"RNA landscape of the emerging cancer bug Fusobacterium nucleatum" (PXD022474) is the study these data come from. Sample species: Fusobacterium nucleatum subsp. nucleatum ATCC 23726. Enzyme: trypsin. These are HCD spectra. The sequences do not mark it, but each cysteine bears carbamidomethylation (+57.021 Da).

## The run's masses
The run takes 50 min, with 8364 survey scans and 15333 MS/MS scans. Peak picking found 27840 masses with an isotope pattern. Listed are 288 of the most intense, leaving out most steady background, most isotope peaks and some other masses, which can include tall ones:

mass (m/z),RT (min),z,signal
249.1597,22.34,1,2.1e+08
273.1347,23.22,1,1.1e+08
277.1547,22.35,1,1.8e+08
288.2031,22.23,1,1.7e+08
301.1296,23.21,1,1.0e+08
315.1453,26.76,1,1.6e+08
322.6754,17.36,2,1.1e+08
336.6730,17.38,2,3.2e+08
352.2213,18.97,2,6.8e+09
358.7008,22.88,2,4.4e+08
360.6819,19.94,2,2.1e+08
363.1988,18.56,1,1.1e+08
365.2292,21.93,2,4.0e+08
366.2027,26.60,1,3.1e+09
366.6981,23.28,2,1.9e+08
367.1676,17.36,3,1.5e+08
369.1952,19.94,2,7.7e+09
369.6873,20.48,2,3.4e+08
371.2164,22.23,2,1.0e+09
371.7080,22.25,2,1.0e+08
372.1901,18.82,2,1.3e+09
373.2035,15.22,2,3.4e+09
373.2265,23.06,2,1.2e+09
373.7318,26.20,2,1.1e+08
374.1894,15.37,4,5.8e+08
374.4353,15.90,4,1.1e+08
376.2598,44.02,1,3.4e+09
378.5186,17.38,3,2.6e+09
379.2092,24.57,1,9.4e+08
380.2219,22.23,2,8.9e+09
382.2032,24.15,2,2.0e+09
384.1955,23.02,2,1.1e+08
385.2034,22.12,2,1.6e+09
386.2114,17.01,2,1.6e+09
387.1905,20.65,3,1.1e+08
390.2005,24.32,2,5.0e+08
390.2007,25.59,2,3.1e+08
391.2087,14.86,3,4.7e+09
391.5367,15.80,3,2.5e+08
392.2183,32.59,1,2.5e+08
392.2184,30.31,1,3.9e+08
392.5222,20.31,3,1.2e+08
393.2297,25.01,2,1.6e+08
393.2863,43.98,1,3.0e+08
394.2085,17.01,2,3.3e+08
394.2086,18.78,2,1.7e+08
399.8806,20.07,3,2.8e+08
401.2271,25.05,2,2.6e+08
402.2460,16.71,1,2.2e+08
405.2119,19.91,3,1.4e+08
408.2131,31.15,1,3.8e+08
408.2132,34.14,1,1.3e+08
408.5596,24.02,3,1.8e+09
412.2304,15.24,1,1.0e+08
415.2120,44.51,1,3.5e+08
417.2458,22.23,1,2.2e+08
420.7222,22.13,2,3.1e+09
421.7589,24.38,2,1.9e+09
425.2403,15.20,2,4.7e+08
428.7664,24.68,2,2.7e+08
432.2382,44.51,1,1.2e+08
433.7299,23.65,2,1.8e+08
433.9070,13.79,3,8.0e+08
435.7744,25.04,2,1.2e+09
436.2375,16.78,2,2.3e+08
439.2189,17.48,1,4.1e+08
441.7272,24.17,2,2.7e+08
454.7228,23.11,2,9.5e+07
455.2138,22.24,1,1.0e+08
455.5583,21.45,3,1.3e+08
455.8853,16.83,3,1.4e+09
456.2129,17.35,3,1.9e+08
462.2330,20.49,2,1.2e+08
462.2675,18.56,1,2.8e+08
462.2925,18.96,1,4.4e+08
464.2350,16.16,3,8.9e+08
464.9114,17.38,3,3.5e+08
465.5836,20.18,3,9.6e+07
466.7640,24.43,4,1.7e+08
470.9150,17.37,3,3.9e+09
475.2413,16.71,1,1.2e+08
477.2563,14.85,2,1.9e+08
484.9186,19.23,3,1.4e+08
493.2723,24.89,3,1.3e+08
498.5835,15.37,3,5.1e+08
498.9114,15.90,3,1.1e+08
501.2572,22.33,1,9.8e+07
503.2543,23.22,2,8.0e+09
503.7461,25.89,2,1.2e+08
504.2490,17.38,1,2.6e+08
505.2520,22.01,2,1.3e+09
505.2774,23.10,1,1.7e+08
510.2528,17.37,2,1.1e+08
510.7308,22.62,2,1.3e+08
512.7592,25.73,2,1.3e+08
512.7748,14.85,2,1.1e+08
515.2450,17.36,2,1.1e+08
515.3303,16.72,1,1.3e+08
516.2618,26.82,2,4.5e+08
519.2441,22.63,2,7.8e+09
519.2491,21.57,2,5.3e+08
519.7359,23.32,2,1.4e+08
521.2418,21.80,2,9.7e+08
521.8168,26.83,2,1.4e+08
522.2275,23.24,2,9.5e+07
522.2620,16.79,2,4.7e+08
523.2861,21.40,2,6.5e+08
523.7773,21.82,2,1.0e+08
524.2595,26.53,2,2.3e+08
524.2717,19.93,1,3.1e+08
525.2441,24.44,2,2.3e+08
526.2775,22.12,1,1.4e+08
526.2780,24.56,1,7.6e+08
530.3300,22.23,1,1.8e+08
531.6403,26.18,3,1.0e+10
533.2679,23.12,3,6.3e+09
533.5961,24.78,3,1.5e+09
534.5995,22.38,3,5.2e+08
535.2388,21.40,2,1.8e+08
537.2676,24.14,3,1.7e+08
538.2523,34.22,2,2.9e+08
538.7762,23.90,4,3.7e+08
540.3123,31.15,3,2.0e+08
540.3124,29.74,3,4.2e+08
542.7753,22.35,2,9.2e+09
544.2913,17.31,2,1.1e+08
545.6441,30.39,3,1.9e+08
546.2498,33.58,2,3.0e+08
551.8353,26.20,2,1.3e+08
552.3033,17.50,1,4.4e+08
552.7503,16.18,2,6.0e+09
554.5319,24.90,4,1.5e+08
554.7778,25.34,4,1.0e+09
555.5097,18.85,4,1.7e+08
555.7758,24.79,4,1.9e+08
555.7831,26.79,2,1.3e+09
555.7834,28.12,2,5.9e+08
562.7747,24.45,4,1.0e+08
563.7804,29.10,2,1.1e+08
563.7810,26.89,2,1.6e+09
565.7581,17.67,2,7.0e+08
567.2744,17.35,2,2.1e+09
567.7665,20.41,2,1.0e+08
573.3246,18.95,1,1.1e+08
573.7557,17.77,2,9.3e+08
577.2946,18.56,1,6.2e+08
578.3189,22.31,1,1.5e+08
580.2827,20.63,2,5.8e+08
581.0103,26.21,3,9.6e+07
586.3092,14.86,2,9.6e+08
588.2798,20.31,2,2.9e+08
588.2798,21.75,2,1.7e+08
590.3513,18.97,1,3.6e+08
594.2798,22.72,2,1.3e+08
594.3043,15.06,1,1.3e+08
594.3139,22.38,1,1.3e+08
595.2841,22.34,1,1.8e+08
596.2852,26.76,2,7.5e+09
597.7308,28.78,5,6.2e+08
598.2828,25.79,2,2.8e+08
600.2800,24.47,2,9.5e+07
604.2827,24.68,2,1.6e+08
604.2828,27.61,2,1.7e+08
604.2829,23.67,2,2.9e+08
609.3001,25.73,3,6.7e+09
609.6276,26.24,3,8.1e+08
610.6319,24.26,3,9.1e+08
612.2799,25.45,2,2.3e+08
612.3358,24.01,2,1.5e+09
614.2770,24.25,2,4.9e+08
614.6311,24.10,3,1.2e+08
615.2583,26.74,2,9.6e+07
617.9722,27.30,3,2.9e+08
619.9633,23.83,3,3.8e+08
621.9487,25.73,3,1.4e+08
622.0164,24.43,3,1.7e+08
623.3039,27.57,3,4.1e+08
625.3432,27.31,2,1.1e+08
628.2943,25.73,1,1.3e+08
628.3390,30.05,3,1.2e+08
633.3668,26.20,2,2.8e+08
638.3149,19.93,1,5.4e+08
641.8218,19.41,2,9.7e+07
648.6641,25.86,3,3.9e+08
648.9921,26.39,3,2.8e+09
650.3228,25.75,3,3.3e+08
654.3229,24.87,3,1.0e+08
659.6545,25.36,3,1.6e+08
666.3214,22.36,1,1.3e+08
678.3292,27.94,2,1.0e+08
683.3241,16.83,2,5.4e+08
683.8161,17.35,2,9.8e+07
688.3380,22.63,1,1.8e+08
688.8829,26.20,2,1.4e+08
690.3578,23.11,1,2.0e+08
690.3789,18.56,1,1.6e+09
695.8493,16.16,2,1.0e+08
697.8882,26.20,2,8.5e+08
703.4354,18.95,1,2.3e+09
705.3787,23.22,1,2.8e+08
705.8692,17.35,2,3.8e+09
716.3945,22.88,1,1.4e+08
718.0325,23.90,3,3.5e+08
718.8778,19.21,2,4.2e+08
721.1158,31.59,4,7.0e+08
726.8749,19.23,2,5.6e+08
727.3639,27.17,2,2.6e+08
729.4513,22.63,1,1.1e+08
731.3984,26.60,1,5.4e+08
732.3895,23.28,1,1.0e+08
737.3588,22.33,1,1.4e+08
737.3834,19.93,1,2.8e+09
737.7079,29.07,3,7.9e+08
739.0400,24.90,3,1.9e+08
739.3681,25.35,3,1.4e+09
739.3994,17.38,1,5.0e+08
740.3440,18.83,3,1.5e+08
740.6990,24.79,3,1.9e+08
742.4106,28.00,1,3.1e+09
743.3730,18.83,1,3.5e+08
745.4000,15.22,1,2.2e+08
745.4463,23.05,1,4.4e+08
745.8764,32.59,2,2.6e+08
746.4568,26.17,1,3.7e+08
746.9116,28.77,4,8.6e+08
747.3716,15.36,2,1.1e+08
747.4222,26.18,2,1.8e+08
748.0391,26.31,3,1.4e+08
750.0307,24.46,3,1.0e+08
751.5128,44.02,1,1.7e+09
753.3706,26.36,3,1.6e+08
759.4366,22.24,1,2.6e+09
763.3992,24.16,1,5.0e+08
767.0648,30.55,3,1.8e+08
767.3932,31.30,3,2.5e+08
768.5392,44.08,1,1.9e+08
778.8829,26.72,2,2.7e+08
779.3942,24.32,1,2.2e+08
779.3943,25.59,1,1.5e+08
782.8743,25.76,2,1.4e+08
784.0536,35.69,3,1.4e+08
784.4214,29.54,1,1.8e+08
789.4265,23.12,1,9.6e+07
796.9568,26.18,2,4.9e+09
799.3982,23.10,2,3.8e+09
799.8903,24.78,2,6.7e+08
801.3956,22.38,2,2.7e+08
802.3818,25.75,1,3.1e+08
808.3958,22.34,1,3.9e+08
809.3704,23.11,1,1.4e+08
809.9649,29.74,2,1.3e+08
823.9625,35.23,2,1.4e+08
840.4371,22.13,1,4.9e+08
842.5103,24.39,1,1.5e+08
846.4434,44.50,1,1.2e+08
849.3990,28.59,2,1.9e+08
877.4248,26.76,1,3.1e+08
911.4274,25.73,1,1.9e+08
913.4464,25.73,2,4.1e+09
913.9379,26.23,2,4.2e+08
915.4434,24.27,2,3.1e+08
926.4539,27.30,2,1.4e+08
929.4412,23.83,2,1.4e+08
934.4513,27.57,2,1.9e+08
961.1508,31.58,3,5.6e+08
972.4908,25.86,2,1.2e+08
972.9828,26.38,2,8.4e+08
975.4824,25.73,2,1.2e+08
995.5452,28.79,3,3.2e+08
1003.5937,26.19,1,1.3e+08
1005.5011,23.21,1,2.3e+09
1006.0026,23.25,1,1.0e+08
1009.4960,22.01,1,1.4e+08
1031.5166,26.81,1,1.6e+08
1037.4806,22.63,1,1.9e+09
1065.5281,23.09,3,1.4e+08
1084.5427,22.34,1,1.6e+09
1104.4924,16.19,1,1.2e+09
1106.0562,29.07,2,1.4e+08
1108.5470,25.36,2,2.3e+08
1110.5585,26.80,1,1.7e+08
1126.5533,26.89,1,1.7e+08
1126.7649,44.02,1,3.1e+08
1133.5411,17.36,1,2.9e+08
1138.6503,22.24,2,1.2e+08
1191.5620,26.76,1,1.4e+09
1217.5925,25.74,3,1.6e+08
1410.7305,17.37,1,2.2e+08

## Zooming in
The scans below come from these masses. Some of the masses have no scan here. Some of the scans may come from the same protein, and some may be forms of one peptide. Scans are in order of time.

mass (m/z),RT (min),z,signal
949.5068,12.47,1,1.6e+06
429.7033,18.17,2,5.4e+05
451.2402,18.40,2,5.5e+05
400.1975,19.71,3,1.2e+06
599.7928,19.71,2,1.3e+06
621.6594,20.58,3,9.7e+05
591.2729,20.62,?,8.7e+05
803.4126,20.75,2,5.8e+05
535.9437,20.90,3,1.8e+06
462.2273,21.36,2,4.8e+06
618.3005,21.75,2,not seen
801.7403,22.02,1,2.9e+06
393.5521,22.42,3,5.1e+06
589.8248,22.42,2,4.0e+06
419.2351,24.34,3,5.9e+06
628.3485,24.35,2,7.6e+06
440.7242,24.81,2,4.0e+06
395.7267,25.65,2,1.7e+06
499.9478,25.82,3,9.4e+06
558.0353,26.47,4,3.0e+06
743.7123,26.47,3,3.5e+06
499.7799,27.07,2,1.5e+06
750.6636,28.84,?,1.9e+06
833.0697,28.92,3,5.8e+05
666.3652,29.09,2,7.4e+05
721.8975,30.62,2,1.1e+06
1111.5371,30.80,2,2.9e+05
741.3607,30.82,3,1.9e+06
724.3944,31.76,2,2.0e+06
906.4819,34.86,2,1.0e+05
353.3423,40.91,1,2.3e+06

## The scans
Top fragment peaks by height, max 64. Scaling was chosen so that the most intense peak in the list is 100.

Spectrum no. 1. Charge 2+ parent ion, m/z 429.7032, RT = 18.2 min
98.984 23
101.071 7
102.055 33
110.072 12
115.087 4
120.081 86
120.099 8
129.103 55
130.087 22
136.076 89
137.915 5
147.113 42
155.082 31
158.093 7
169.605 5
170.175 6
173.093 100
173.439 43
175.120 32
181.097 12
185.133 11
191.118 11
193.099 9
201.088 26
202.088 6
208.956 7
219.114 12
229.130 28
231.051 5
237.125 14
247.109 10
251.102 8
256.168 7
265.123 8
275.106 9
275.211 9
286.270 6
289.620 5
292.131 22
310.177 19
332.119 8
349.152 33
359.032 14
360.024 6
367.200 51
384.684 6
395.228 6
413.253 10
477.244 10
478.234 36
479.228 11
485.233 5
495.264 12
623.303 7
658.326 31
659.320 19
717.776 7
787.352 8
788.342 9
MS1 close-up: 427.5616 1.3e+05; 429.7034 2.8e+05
Peaks accounted for: 147.113 y1+ +K, 310.177 y2+ +Y, 367.200 y3+ +G, 495.264 y4+ +Q, 658.326 y5+ +Y, 787.352 y6+ +E, 201.088 b2+ +AE, 129.103 y1-H2O+, 130.087 y1-NH3+, 478.234 y4-NH3+, 173.093 a2+, 349.152 internal YQG, 101.071 imm(Q), 102.055 imm(E), 136.076 imm(Y)
Top hit: AEYQGYK
Certainty: 0.99

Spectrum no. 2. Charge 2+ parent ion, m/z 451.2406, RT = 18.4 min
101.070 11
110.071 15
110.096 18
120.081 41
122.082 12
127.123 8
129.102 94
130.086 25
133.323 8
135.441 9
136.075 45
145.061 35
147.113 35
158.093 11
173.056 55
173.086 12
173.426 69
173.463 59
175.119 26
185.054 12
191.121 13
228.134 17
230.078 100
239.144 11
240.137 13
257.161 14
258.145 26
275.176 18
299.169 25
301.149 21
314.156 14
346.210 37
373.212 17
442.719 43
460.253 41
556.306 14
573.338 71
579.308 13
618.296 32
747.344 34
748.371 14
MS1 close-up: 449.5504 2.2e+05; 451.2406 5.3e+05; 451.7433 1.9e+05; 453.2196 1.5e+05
Peaks accounted for: 147.113 y1+ +K, 275.176 y2+ +Q, 346.210 y3+ +A, 460.253 y4+ +N, 573.338 y5+ +I, 173.056 b2+ +DG, 230.078 b3+ +G, 129.102 y1-H2O+, 130.086 y1-NH3+, 257.161 y2-H2O+, 258.145 y2-NH3+, 556.306 y5-NH3+, 145.061 a2+, 228.134 internal IN, 101.070 imm(Q)
Top hit: DGGVINAQK
Certainty: 0.99

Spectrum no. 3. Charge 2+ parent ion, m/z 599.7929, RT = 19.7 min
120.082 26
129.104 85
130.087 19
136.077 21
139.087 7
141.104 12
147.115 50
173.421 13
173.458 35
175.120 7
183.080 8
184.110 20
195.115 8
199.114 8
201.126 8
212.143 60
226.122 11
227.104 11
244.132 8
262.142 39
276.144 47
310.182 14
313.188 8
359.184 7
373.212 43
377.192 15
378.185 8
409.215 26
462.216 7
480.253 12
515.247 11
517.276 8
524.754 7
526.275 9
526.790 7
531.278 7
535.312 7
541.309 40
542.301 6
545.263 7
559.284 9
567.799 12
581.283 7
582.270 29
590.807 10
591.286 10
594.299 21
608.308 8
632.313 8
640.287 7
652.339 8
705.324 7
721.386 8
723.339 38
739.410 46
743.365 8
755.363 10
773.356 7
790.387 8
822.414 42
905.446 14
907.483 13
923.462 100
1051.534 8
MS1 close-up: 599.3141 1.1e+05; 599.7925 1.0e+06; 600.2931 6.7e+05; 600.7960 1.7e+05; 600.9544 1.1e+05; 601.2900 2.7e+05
Peaks accounted for: 147.115 y1+ +K, 262.142 y2+ +D, 409.215 y3+ +F, 480.253 y4+ +A, 594.299 y5+ +N, 723.339 y6+ +E, 822.414 y7+ +V, 923.462 y8+ +T, 526.275 y9++ +K, 276.144 b2+ +M[+15.9949]K, 377.192 b3+ +T, 790.387 b7+, 129.104 y1-H2O+, 130.087 y1-NH3+, 244.132 y2-H2O+, 705.324 y6-H2O+, 905.446 y8-H2O+, 517.276 y9-H2O++, 212.143 b2-CH4SO+, 359.184 b3-H2O+, 541.309 b5-CH4SO+, 773.356 b7-NH3+, 567.799 p-CH4SO++, 590.807 p-H2O++, 591.286 p-NH3++, 120.082 imm(F)
Top hit: M[+15.9949]KTVENAFDK
Certainty: 0.99

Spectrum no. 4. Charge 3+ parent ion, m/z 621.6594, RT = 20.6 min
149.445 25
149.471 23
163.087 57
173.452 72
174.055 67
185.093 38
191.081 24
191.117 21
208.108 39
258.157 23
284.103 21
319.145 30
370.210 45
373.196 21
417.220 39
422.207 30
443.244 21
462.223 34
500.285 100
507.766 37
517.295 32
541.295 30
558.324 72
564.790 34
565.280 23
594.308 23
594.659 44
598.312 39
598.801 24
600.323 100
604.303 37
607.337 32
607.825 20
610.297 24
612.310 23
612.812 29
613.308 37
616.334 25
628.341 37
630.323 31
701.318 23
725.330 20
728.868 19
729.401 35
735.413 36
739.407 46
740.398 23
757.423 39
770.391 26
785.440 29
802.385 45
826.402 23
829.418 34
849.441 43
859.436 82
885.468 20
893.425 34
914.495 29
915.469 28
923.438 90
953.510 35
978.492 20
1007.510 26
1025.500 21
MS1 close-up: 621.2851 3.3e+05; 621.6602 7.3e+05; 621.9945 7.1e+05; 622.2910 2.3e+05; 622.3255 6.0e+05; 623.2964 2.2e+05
Peaks accounted for: 735.413 y6+, 849.441 y7+ +N, 978.492 y8+ +E, 258.157 b2+ +TR, 500.285 b4+ +IE, 757.423 b6+ +KE, 885.468 b7+ +Q, 443.244 b7++, 507.766 b8++ +E, 564.790 b9++ +N, 728.868 b12++ +ISQ, 802.385 b13++ +M[+15.9949], 558.324 y5-CH4SO+, 604.303 y5-H2O+, 914.495 y8-CH4SO+, 739.407 b6-H2O+, 740.398 b6-NH3+, 370.210 b6-H2O++, 612.812 b10-NH3++, 600.323 p-CH4SO+++, 613.308 b10-NH3++ isotope
Top hit: TRIEKEQENISQM[+15.9949]LK
Certainty: 0.99

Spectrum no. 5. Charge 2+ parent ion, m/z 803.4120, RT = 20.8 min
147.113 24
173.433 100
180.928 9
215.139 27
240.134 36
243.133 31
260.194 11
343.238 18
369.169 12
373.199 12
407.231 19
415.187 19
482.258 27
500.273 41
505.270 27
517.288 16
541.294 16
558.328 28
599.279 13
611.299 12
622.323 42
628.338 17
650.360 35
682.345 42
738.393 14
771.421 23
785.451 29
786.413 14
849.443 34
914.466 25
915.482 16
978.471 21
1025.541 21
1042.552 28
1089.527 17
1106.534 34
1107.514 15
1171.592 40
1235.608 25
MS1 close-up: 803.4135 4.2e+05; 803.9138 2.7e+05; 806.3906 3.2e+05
Against scan 4, this peptide measures about 257.15 Da lighter. The peaks in common include scan 4's y7+. Shifted by that mass: that scan's b4+ to 243.133 (b2+ here), b6+ to 500.273 (b4+ here).
Peaks accounted for: 147.113 y1+ +K, 260.194 y2+ +L, 407.231 y3+ +M[+15.9949], 622.323 y5+ +SQ, 849.443 y7+ +NI, 1106.534 y9+ +QE, 1235.608 y10+ +E, 682.345 y11++ +K, 243.133 b2+ +IE, 500.273 b4+ +KE, 628.338 b5+ +Q, 785.451 y7-CH4SO+, 1042.552 y9-CH4SO+, 1089.527 y9-NH3+, 1171.592 y10-CH4SO+, 482.258 b4-H2O+, 611.299 b5-NH3+, 215.139 a2+, 343.238 a3+
Top hit: IEKEQENISQM[+15.9949]LK
Certainty: 0.99

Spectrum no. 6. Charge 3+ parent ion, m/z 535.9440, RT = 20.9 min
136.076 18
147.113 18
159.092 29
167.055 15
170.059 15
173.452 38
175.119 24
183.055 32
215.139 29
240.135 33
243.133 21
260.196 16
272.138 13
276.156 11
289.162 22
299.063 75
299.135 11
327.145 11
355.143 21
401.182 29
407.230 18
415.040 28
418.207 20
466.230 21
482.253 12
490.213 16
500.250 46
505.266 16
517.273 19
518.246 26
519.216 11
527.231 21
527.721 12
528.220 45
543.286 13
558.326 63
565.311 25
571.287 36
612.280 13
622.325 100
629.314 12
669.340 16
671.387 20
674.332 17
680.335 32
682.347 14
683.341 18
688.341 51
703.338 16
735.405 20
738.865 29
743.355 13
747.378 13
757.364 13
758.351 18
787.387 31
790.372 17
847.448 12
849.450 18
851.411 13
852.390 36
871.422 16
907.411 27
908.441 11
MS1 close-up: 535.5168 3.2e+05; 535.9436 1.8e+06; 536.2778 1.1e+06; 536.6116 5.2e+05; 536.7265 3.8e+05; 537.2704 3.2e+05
Same neutral mass as scan 5, at another charge and at about the same time. The peaks in common include that scan's b2+, y1+, y2+, y3+, y5+, y7+ and y11++.
Peaks accounted for: 147.113 y1+ +K, 260.196 y2+ +L, 407.230 y3+ +M[+15.9949], 622.325 y5+ +SQ, 735.405 y6+ +I, 849.450 y7+ +N, 682.347 y11++, 243.133 b2+ +IE, 757.364 b6+, 871.422 b7+ +N, 558.326 y5-CH4SO+, 482.253 b4-H2O+, 215.139 a2+
Top hit: IEKEQENISQM[+15.9949]LK
Certainty: 0.99

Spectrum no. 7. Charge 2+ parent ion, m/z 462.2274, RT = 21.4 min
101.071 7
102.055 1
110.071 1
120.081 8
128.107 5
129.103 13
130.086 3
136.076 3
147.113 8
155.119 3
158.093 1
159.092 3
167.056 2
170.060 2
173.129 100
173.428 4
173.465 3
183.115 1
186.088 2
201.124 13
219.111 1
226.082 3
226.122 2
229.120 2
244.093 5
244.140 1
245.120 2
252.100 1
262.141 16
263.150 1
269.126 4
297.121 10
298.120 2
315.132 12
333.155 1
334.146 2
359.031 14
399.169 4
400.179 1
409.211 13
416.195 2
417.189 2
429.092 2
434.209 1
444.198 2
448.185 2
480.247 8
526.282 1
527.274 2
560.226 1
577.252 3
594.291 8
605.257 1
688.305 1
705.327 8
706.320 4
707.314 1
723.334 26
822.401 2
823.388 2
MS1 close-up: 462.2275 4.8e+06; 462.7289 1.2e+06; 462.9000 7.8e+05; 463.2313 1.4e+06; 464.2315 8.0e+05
Against scan 3, this peptide measures about 275.13 Da lighter. Shared peaks include scan 3's y1+, y2+, y3+, y4+, y5+, y6+ and y7+.
Peaks accounted for: 147.113 y1+ +K, 262.141 y2+ +D, 409.211 y3+ +F, 480.247 y4+ +A, 594.291 y5+ +N, 723.334 y6+ +E, 822.401 y7+ +V, 201.124 b2+ +TV, 129.103 y1-H2O+, 130.086 y1-NH3+, 705.327 y6-H2O+, 183.115 b2-H2O+, 173.129 a2+, 158.093 internal NA-CO, 186.088 internal NA, 226.082 internal EN-H2O, 229.120 internal VE, 244.093 internal EN, 297.121 internal ENA-H2O, 315.132 internal ENA, 333.155 internal NAF, 448.185 internal NAFD, 102.055 imm(E), 120.081 imm(F)
Top hit: TVENAFDK
Certainty: 0.99

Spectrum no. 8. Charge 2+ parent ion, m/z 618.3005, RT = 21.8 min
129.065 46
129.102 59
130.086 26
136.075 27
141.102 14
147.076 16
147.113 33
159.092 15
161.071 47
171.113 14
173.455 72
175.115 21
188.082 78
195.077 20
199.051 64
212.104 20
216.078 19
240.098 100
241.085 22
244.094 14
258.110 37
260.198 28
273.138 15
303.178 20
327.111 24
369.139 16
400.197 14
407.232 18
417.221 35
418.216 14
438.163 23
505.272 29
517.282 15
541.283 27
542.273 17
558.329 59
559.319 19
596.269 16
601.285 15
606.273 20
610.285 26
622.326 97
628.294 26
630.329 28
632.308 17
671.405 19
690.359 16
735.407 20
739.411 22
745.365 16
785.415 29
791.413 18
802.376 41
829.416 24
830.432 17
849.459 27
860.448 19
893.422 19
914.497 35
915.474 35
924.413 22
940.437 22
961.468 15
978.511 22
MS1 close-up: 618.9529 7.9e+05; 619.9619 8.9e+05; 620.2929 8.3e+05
Compared with scan 5, the neutral mass is about 370.22 Da lighter. Shared peaks include scan 5's y1+, y2+, y3+, y5+ and y7+. Shifted by that mass: scan 5's b5+ to 258.110 (b2+ here).
Peaks accounted for: 147.113 y1+ +K, 260.198 y2+ +L, 407.232 y3+ +M[+15.9949], 622.326 y5+ +SQ, 735.407 y6+ +I, 849.459 y7+ +N, 978.511 y8+ +E, 258.110 b2+ +EQ, 129.102 y1-H2O+, 130.086 y1-NH3+, 517.282 y4-H2O+, 558.329 y5-CH4SO+, 914.497 y8-CH4SO+, 961.468 y8-NH3+, 240.098 b2-H2O+, 241.085 b2-NH3+, 369.139 b3-H2O+, 596.269 b5-H2O+
Top hit: EQENISQM[+15.9949]LK
Certainty: 0.99

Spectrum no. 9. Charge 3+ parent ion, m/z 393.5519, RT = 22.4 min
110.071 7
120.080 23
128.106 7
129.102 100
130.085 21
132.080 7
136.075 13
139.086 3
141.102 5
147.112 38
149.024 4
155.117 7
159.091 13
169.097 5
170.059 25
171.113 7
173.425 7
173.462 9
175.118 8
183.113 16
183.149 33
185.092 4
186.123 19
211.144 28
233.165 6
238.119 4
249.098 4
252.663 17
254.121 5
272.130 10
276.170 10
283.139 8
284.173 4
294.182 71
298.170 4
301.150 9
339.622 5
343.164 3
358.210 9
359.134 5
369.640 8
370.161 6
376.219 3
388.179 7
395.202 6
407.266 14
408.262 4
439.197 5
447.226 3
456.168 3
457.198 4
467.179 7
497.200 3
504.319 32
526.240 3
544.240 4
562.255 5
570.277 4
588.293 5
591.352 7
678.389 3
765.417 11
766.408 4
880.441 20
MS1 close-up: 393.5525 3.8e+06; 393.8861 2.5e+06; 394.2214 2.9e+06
Peaks accounted for: 147.112 y1+ +K, 294.182 y2+ +F, 407.266 y3+ +I, 504.319 y4+ +P, 252.663 y4++, 591.352 y5+ +S, 678.389 y6+ +S, 765.417 y7+ +S, 880.441 y8+ +D, 171.113 b2+ +IG, 588.293 b6+, 129.102 y1-H2O+, 130.085 y1-NH3+, 276.170 y2-H2O+, 141.102 b3-H2O++, 301.150 internal GKD, 358.210 internal PIF, 120.080 imm(F)
Top hit: IGKDSSSPIFK
Certainty: 0.99

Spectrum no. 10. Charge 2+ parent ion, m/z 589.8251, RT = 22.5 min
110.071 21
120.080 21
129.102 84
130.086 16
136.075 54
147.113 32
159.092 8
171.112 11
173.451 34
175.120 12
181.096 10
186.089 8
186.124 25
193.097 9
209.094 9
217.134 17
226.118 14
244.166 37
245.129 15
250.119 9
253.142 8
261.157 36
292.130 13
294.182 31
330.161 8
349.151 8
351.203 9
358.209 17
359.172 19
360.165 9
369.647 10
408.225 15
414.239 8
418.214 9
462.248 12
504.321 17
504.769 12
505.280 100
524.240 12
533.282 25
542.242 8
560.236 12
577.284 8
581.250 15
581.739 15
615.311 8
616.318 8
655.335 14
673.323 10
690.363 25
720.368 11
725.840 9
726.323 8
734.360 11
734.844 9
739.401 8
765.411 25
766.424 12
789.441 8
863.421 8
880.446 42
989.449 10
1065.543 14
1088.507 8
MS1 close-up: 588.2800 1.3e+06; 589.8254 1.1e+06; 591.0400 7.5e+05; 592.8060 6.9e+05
The same neutral mass as scan 9, at another charge and at about the same time. The peaks in common include scan 9's b2+, y1+, y2+, y4+, y7+ and y8+.
Peaks accounted for: 147.113 y1+ +K, 294.182 y2+ +F, 504.321 y4+ +PI, 765.411 y7+ +SSS, 880.446 y8+ +D, 504.769 y9++ +K, 1065.543 y10+ +G, 533.282 y10++, 171.112 b2+ +IG, 414.239 b4+ +KD, 129.102 y1-H2O+, 130.086 y1-NH3+, 863.421 y8-NH3+, 120.080 imm(F)
Top hit: IGKDSSSPIFK
Certainty: 0.99

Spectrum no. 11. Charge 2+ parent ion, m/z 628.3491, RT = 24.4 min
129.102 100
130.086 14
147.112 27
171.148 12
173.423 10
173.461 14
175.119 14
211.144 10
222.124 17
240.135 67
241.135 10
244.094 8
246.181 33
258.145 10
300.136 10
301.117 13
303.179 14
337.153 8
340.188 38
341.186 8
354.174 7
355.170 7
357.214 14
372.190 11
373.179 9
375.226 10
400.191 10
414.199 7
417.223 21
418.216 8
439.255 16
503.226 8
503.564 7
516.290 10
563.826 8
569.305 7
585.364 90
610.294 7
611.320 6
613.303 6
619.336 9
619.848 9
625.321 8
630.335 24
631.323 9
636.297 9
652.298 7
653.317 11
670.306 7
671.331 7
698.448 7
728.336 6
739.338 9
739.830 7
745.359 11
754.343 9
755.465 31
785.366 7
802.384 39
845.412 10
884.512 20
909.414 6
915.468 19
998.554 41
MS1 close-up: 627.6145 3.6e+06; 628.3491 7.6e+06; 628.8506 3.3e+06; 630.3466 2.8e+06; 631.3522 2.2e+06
Peaks accounted for: 147.112 y1+ +K, 246.181 y2+ +V, 375.226 y3+ +E, 585.364 y5+ +PL, 698.448 y6+ +L, 755.465 y7+ +G, 884.512 y8+ +E, 998.554 y9+ +N, 563.826 y10++ +K, 258.145 b2+ +EK, 372.190 b3+ +N, 671.331 b6+ +EGL, 129.102 y1-H2O+, 130.086 y1-NH3+, 357.214 y3-H2O+, 240.135 b2-H2O+, 354.174 b3-H2O+, 653.317 b6-H2O+, 619.336 p-H2O++, 211.144 internal LP, 244.094 internal NE, 301.117 internal NEG, 340.188 internal PLE, 414.199 internal NEGL, 439.255 internal PLEV
Top hit: EKNEGLPLEVK
Certainty: 0.99

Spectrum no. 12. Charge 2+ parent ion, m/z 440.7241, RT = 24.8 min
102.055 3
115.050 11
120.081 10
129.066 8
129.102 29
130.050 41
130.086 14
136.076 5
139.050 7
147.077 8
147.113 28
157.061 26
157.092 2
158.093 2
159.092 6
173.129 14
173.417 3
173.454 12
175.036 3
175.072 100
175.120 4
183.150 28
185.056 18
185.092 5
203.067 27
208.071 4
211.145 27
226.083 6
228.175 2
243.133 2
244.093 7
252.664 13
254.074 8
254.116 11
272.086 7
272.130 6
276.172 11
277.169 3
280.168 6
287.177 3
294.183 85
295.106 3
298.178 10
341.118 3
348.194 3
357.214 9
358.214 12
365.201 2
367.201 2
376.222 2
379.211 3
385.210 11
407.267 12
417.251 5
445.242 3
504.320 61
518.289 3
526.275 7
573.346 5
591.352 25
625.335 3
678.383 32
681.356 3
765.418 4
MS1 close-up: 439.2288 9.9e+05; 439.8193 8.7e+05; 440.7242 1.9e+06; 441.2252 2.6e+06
Against scan 9, the neutral mass is about 298.20 Da lighter. Recurring here: scan 9's y1+, y2+, y3+, y4+, y4++, y5+, y6+ and y7+.
Peaks accounted for: 147.113 y1+ +K, 294.183 y2+ +F, 407.267 y3+ +I, 504.320 y4+ +P, 252.664 y4++, 591.352 y5+ +S, 678.383 y6+ +S, 765.418 y7+ +S, 203.067 b2+ +DS, 129.102 y1-H2O+, 130.086 y1-NH3+, 276.172 y2-H2O+, 573.346 y5-H2O+, 287.177 y5-H2O++, 185.056 b2-H2O+, 272.086 b3-H2O+, 175.072 a2+, 183.150 internal PI-CO, 185.092 internal SP, 211.145 internal PI, 280.168 internal SPI-H2O, 298.178 internal SPI, 358.214 internal PIF, 385.210 internal SSPI, 120.081 imm(F)
Top hit: DSSSPIFK
Certainty: 0.99

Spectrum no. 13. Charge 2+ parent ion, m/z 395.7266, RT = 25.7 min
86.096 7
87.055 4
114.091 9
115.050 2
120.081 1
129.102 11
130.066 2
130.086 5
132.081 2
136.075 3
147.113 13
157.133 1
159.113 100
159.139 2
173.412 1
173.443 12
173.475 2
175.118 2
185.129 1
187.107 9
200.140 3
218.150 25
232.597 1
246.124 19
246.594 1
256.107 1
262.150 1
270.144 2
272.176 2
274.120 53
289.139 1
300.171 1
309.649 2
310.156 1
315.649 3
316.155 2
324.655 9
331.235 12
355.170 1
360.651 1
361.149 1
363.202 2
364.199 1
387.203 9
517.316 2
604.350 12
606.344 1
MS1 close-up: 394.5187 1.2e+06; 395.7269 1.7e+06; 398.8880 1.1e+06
Peaks accounted for: 147.113 y1+ +K, 218.150 y2+ +A, 331.235 y3+ +I, 517.316 y4+ +W, 604.350 y5+ +S, 187.107 b2+ +SV, 129.102 y1-H2O+, 130.086 y1-NH3+, 200.140 y2-H2O+, 159.113 a2+, 157.133 internal IA-CO, 185.129 internal IA, 246.124 internal SW-CO, 256.107 internal SW-H2O, 272.176 internal WI-CO, 274.120 internal SW, 300.171 internal WI, 387.203 internal SWI, 86.096 imm(L/I)
Top hit: SVSWIAK
Certainty: 0.98

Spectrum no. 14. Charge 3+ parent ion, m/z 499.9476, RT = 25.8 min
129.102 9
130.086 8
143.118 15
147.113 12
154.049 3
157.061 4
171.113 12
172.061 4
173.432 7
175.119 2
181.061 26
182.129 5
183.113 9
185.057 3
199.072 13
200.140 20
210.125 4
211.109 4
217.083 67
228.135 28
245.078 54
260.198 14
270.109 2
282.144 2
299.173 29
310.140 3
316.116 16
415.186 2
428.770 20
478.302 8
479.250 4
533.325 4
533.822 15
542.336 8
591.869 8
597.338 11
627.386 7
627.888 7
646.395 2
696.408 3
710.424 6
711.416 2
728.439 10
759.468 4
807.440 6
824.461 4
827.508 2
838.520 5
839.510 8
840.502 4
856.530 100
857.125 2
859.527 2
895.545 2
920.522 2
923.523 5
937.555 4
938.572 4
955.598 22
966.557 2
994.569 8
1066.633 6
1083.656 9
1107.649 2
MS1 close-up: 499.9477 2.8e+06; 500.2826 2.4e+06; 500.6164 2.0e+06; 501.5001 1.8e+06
Peaks accounted for: 147.113 y1+ +K, 260.198 y2+ +I, 646.395 y5+ +RTE, 759.468 y6+ +L, 856.530 y7+ +P, 428.770 y7++, 955.598 y8+ +V, 478.302 y8++, 1083.656 y9+ +Q, 542.336 y9++, 591.869 y10++ +V, 627.386 y11++ +A, 245.078 b2+ +DE, 316.116 b3+ +A, 415.186 b4+ +V, 129.102 y1-H2O+, 130.086 y1-NH3+, 838.520 y7-H2O+, 839.510 y7-NH3+, 938.572 y8-NH3+, 1066.633 y9-NH3+, 533.325 y9-H2O++, 533.822 y9-NH3++, 217.083 a2+, 143.118 internal AV-CO, 171.113 internal AV, 200.140 internal VQ-CO, 228.135 internal VQ, 299.173 internal AVQ, 597.338 internal PLRTE, 710.424 internal PLRTEI, 627.888 y11++ isotope
Top hit: DEAVQVPLRTEIK
Certainty: 0.99

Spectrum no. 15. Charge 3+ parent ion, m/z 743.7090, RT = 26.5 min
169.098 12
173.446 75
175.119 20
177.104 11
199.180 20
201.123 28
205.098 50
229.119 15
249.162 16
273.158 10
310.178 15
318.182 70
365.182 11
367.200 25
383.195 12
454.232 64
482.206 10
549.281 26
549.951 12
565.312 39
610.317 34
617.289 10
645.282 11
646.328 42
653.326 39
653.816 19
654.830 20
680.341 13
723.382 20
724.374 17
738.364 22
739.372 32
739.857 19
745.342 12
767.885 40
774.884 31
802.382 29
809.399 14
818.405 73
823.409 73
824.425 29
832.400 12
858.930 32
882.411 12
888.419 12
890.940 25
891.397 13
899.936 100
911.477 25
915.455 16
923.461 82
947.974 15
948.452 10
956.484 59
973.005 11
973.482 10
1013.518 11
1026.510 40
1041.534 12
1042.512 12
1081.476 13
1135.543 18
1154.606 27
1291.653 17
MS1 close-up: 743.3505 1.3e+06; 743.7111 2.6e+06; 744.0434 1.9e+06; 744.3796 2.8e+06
Peaks accounted for: 310.178 y2+ +YK, 367.200 y3+ +G, 454.232 y4+ +S, 610.317 y6+ +GV, 911.477 y9+ +STL, 1026.510 y10+ +D, 1154.606 y11+ +K, 1291.653 y12+ +H, 646.328 y12++, 739.372 y14++ +GE, 767.885 y15++ +G, 818.405 y16++ +T, 899.936 y17++ +Y, 956.484 y18++ +I, 1041.534 y20++ +GI, 205.098 b2+ +FG, 318.182 b3+ +I, 809.399 y16-H2O++, 890.940 y17-H2O++, 947.974 y18-NH3++, 745.342 b14-NH3++, 923.461 b18-NH3++, 177.104 a2+
Top hit: FGIIYTGGEHKDSTLGVSGYK
Certainty: 0.99

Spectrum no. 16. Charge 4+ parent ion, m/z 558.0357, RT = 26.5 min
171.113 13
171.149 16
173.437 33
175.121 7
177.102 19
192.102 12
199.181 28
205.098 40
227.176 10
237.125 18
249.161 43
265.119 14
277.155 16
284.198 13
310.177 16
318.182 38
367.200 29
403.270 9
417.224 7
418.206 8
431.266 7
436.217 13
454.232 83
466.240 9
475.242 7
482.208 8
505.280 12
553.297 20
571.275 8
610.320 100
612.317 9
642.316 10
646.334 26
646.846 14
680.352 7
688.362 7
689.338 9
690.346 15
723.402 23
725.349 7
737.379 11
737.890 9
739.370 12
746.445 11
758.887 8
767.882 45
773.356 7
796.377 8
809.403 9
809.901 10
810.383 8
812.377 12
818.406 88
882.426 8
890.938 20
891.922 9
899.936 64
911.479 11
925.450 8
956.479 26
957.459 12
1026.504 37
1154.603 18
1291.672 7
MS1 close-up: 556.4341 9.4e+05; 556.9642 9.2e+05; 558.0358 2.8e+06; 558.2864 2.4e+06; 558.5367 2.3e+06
The same neutral mass as scan 15, at another charge and at about the same time. The peaks in common include that scan's y11+, y12+, y12++, y14++, y15++, y16++, y17++ and y18++.
Peaks accounted for: 310.177 y2+ +YK, 367.200 y3+ +G, 454.232 y4+ +S, 553.297 y5+ +V, 277.155 y5++, 610.320 y6+ +G, 723.402 y7+ +L, 911.479 y9+ +ST, 1026.504 y10+ +D, 1154.603 y11+ +K, 1291.672 y12+ +H, 646.334 y12++, 739.370 y14++ +GE, 767.882 y15++ +G, 818.406 y16++ +T, 899.936 y17++ +Y, 956.479 y18++ +I, 205.098 b2+ +FG, 318.182 b3+ +I, 431.266 b4+ +I, 436.217 y4-H2O+, 809.403 y16-H2O++, 809.901 y16-NH3++, 890.938 y17-H2O++, 177.102 a2+, 403.270 a4+, 171.113 internal GI, 199.181 internal II-CO, 227.176 internal II, 237.125 internal YT-CO, 265.119 internal YT, 284.198 internal GII
Top hit: FGIIYTGGEHKDSTLGVSGYK
Certainty: 0.99

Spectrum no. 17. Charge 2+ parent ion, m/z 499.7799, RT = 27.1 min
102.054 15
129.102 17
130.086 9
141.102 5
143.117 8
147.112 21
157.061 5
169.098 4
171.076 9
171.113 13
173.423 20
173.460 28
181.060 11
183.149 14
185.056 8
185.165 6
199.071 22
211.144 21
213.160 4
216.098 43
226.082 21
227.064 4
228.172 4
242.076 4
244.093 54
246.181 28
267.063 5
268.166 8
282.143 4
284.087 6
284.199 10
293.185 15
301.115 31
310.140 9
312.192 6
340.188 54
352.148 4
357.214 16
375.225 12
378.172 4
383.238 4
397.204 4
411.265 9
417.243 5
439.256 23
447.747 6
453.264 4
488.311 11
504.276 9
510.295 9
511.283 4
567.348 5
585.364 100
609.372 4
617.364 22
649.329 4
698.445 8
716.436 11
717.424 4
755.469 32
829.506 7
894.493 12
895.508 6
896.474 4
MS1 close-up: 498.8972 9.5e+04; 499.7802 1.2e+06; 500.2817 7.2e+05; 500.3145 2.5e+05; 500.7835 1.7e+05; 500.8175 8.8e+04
Relative to scan 11, the neutral mass is about 257.14 Da lighter. Shared peaks include that scan's y1+, y2+, y3+, y5+, y6+ and y7+.
Peaks accounted for: 147.112 y1+ +K, 246.181 y2+ +V, 375.225 y3+ +E, 488.311 y4+ +L, 585.364 y5+ +P, 293.185 y5++, 698.445 y6+ +L, 755.469 y7+ +G, 244.093 b2+ +NE, 301.115 b3+ +G, 129.102 y1-H2O+, 130.086 y1-NH3+, 228.172 y2-H2O+, 357.214 y3-H2O+, 567.348 y5-H2O+, 226.082 b2-H2O+, 227.064 b2-NH3+, 284.087 b3-NH3+, 216.098 a2+, 143.117 internal GL-CO, 171.113 internal GL, 183.149 internal LP-CO, 211.144 internal LP, 268.166 internal GLP, 340.188 internal PLE, 439.256 internal PLEV, 102.054 imm(E)
Top hit: NEGLPLEVK
Certainty: 0.99

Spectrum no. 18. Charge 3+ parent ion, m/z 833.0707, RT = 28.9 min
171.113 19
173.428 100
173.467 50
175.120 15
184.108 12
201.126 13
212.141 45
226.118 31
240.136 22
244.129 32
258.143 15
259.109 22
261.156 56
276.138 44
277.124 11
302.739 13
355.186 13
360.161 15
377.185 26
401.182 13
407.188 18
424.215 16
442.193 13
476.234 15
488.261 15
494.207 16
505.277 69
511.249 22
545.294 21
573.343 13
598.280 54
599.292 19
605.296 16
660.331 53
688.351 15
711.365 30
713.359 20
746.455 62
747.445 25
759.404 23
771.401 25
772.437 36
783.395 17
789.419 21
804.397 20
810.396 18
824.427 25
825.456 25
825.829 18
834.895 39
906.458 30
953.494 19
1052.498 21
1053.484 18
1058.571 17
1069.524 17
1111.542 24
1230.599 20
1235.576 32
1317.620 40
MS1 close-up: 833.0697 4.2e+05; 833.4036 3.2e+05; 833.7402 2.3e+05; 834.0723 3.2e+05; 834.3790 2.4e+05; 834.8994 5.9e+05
Peaks accounted for: 261.156 y2+ +NK, 424.215 y3+ +Y, 511.249 y4+ +S, 598.280 y5+ +S, 711.365 y6+ +L, 953.494 y8+ +EL, 1230.599 y10+ +YN, 1317.620 y11+ +S, 1111.542 y19++, 276.138 b2+ +M[+15.9949]K, 377.185 b3+ +T, 605.296 b5+ +VE, 244.129 y2-NH3+, 407.188 y3-NH3+, 1052.498 y18-NH3++, 212.141 b2-CH4SO+, 259.109 b2-NH3+, 360.161 b3-NH3+
Top hit: M[+15.9949]KTVENAFDKSYNELLSSYNK
Certainty: 0.99

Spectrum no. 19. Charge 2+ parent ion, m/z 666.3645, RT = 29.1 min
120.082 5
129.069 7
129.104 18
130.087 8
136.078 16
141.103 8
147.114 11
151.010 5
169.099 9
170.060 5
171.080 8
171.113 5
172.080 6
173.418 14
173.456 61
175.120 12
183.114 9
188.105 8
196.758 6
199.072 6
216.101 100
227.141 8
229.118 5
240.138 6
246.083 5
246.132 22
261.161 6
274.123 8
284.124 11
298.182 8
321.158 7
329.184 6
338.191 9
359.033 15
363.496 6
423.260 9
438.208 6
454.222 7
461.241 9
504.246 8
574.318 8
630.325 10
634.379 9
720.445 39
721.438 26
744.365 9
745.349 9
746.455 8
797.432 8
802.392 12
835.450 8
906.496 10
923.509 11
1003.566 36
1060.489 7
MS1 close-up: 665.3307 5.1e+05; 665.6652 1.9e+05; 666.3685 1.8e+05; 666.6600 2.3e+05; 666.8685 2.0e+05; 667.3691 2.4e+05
Peaks accounted for: 147.114 y1+ +K, 423.260 y3+ +YI, 720.445 y6+ +PSI, 835.450 y7+ +D, 906.496 y8+ +A, 1003.566 y9+ +P, 216.101 b2+ +TN, 329.184 b3+ +L, 129.104 y1-H2O+, 130.087 y1-NH3+, 199.072 b2-NH3+, 188.105 a2+, 284.124 internal PAD, 461.241 internal PSIY, 136.078 imm(Y)
Top hit: TNLPADPSIYIK
Certainty: 0.99

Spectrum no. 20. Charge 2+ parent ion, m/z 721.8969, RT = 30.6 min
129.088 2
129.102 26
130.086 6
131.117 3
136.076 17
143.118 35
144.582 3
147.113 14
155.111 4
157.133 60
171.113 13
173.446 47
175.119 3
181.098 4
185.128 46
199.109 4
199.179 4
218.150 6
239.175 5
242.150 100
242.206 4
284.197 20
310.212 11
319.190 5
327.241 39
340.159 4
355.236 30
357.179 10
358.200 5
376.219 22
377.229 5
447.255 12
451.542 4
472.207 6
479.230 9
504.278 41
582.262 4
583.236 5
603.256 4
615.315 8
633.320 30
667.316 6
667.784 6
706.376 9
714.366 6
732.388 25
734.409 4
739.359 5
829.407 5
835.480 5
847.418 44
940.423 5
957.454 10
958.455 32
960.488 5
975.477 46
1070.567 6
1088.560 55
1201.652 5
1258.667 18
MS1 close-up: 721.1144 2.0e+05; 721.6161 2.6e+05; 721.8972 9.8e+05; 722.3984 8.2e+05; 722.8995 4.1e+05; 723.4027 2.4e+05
Peaks accounted for: 147.113 y1+ +K, 218.150 y2+ +A, 376.219 y4+ +GT, 447.255 y5+ +A, 504.278 y6+ +G, 633.320 y7+ +E, 732.388 y8+ +V, 847.418 y9+ +D, 975.477 y10+ +Q, 1088.560 y11+ +L, 1201.652 y12+ +I, 1258.667 y13+ +G, 185.128 b2+ +AI, 242.150 b3+ +G, 355.236 b4+ +I, 129.102 y1-H2O+, 130.086 y1-NH3+, 615.315 y7-H2O+, 829.407 y9-H2O+, 958.455 y10-NH3+, 157.133 a2+, 327.241 a4+, 143.118 internal IG-CO, 171.113 internal IG, 284.197 internal IGI, 357.179 internal LQD, 472.207 internal QDVE
Top hit: AIGILQDVEGAGTAK
Certainty: 0.99

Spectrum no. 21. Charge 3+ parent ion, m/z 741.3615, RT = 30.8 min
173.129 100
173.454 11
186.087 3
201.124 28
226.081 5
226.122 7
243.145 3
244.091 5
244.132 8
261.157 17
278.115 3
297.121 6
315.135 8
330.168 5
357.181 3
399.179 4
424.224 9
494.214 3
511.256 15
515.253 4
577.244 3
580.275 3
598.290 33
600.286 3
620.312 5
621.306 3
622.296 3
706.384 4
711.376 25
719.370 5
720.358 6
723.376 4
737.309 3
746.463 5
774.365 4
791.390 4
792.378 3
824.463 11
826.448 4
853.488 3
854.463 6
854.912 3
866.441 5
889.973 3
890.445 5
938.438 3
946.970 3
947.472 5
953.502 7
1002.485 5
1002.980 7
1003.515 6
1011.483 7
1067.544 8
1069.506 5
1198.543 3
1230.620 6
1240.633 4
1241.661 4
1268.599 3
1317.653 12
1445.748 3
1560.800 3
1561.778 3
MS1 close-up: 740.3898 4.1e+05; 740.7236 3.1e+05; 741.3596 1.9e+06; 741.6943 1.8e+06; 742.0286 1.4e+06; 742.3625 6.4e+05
Compared with scan 18, the neutral mass is about 275.13 Da lighter. The peaks in common include scan 18's y2+, y3+, y4+, y5+, y6+, y8+ and y10+. Moved by the same mass: that scan's b5+ to 330.168 (b3+ here).
Peaks accounted for: 261.157 y2+ +NK, 424.224 y3+ +Y, 511.256 y4+ +S, 598.290 y5+ +S, 711.376 y6+ +L, 824.463 y7+ +L, 953.502 y8+ +E, 1067.544 y9+ +N, 1230.620 y10+ +Y, 1317.653 y11+ +S, 1445.748 y12+ +K, 723.376 y12++, 1560.800 y13+ +D, 946.970 y16++ +NAF, 1011.483 y17++ +E, 201.124 b2+ +TV, 330.168 b3+ +E, 515.253 b5+ +NA, 244.132 y2-NH3+, 580.275 y5-H2O+, 938.438 y16-NH3++, 1002.485 y17-H2O++, 1002.980 y17-NH3++, 173.129 a2+, 278.115 internal YN, 297.121 internal ENA-H2O, 315.135 internal ENA, 357.181 internal NEL, 947.472 y16++ isotope
Top hit: TVENAFDKSYNELLSSYNK
Certainty: 0.99

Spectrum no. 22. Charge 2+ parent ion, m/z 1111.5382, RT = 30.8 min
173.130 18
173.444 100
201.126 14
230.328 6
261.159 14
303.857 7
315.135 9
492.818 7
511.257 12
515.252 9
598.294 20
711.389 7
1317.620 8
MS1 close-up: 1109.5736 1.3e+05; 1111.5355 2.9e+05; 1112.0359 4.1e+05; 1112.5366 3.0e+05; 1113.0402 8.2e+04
The same neutral mass as scan 21, at another charge and at about the same time. Recurring here: that scan's b2+, b5+, y2+, y4+ and y5+.
Peaks accounted for: 261.159 y2+ +NK, 511.257 y4+ +SY, 598.294 y5+ +S, 201.126 b2+ +TV, 515.252 b5+ +ENA, 173.130 a2+, 315.135 internal ENA
Top hit: TVENAFDKSYNELLSSYNK
Certainty: 0.90

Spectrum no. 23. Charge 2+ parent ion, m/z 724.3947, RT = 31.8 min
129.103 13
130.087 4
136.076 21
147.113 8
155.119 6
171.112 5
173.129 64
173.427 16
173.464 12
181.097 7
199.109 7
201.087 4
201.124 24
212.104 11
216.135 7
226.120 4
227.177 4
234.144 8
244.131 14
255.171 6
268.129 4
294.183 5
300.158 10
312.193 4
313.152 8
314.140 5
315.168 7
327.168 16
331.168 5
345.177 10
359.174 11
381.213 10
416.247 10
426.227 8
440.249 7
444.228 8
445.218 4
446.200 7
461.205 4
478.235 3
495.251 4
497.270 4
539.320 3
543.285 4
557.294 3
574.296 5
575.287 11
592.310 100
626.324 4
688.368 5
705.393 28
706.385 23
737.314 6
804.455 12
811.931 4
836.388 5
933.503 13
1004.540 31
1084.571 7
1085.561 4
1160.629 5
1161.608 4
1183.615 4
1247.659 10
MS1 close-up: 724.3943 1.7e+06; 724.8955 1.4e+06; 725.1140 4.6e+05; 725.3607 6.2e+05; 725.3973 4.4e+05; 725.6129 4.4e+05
Peaks accounted for: 147.113 y1+ +K, 234.144 y2+ +S, 381.213 y3+ +F, 495.251 y4+ +N, 592.310 y5+ +P, 705.393 y6+ +L, 804.455 y7+ +V, 933.503 y8+ +E, 1004.540 y9+ +A, 1160.629 y11+ +GV, 1247.659 y12+ +S, 201.124 b2+ +SI, 345.177 b4+ +SG, 129.103 y1-H2O+, 130.087 y1-NH3+, 216.135 y2-H2O+, 478.235 y4-NH3+, 574.296 y5-H2O+, 575.287 y5-NH3+, 688.368 y6-NH3+, 327.168 b4-H2O+, 497.270 b6-H2O+, 173.129 a2+, 171.112 internal VA, 201.087 internal AE, 212.104 internal PN, 226.120 internal SGV-H2O, 244.131 internal SGV, 300.158 internal VAE, 315.168 internal SGVA, 446.200 internal PNFS
Top hit: SISGVAEVLPNFSK
Certainty: 0.99

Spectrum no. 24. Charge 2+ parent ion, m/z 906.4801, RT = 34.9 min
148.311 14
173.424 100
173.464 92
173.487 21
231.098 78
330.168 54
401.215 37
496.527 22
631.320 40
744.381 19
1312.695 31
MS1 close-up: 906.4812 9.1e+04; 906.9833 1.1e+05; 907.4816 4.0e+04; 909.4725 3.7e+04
Peaks accounted for: 631.320 y5+, 744.381 y6+ +I, 1312.695 y12+, 231.098 b2+ +TE, 330.168 b3+ +V
Top hit: TEVAVGALNNVIAYYSK
Certainty: 0.90

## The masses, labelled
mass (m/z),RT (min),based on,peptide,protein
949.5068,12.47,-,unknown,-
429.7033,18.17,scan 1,AEYQGYK,Outer membrane autotransporter barrel domain protein (D5REK4)
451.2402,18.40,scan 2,DGGVINAQK,Outer membrane autotransporter barrel domain protein (D5REK4)
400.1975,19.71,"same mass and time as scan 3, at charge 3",M[+15.9949]KTVENAFDK,Outer membrane autotransporter barrel domain protein (D5REK4)
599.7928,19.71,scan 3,M[+15.9949]KTVENAFDK,Outer membrane autotransporter barrel domain protein (D5REK4)
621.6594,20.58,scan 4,TRIEKEQENISQM[+15.9949]LK,Outer membrane autotransporter barrel domain protein (D5REK4)
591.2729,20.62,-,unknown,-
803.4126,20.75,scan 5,IEKEQENISQM[+15.9949]LK,Outer membrane autotransporter barrel domain protein (D5REK4)
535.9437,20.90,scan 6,IEKEQENISQM[+15.9949]LK,Outer membrane autotransporter barrel domain protein (D5REK4)
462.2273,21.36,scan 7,TVENAFDK,Outer membrane autotransporter barrel domain protein (D5REK4)
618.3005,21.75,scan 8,EQENISQM[+15.9949]LK,Outer membrane autotransporter barrel domain protein (D5REK4)
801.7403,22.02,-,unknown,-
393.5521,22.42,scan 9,IGKDSSSPIFK,Outer membrane autotransporter barrel domain protein (D5REK4)
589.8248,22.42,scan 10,IGKDSSSPIFK,Outer membrane autotransporter barrel domain protein (D5REK4)
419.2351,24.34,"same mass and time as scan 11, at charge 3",EKNEGLPLEVK,Outer membrane autotransporter barrel domain protein (D5REK4)
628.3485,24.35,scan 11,EKNEGLPLEVK,Outer membrane autotransporter barrel domain protein (D5REK4)
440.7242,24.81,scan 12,DSSSPIFK,Outer membrane autotransporter barrel domain protein (D5REK4)
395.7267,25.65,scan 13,SVSWIAK,Outer membrane autotransporter barrel domain protein (D5REK4)
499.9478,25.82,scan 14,DEAVQVPLRTEIK,Outer membrane autotransporter barrel domain protein (D5REK4)
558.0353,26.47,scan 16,FGIIYTGGEHKDSTLGVSGYK,Outer membrane autotransporter barrel domain protein (D5REK4)
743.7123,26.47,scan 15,FGIIYTGGEHKDSTLGVSGYK,Outer membrane autotransporter barrel domain protein (D5REK4)
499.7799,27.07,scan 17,NEGLPLEVK,Outer membrane autotransporter barrel domain protein (D5REK4)
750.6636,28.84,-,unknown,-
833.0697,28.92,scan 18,M[+15.9949]KTVENAFDKSYNELLSSYNK,Outer membrane autotransporter barrel domain protein (D5REK4)
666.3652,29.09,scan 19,TNLPADPSIYIK,Outer membrane autotransporter barrel domain protein (D5REK4)
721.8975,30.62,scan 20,AIGILQDVEGAGTAK,Outer membrane autotransporter barrel domain protein (D5REK4)
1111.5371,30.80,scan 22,TVENAFDKSYNELLSSYNK,Outer membrane autotransporter barrel domain protein (D5REK4)
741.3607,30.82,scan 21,TVENAFDKSYNELLSSYNK,Outer membrane autotransporter barrel domain protein (D5REK4)
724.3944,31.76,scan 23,SISGVAEVLPNFSK,Outer membrane autotransporter barrel domain protein (D5REK4)
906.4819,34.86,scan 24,TEVAVGALNNVIAYYSK,Outer membrane autotransporter barrel domain protein (D5REK4)
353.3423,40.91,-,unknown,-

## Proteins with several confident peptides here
- Scans 1, 2, 3, 4, 5, 6, 7, 8, 9, 10, 11, 12, 13, 14, 15, 16, 17, 18, 19, 20, 21, 22, 23 and 24: 20 peptides of Outer membrane autotransporter barrel domain protein (HMPREF0397_1639, D5REK4). These scans cover residues 41-68, 608-622, 770-781, 794-802, 1275-1291, 3020-3033, 3062-3068, 3112-3122, 3152-3172, 3179-3199, 3340-3350 and 3441-3447 of its 3461 residues.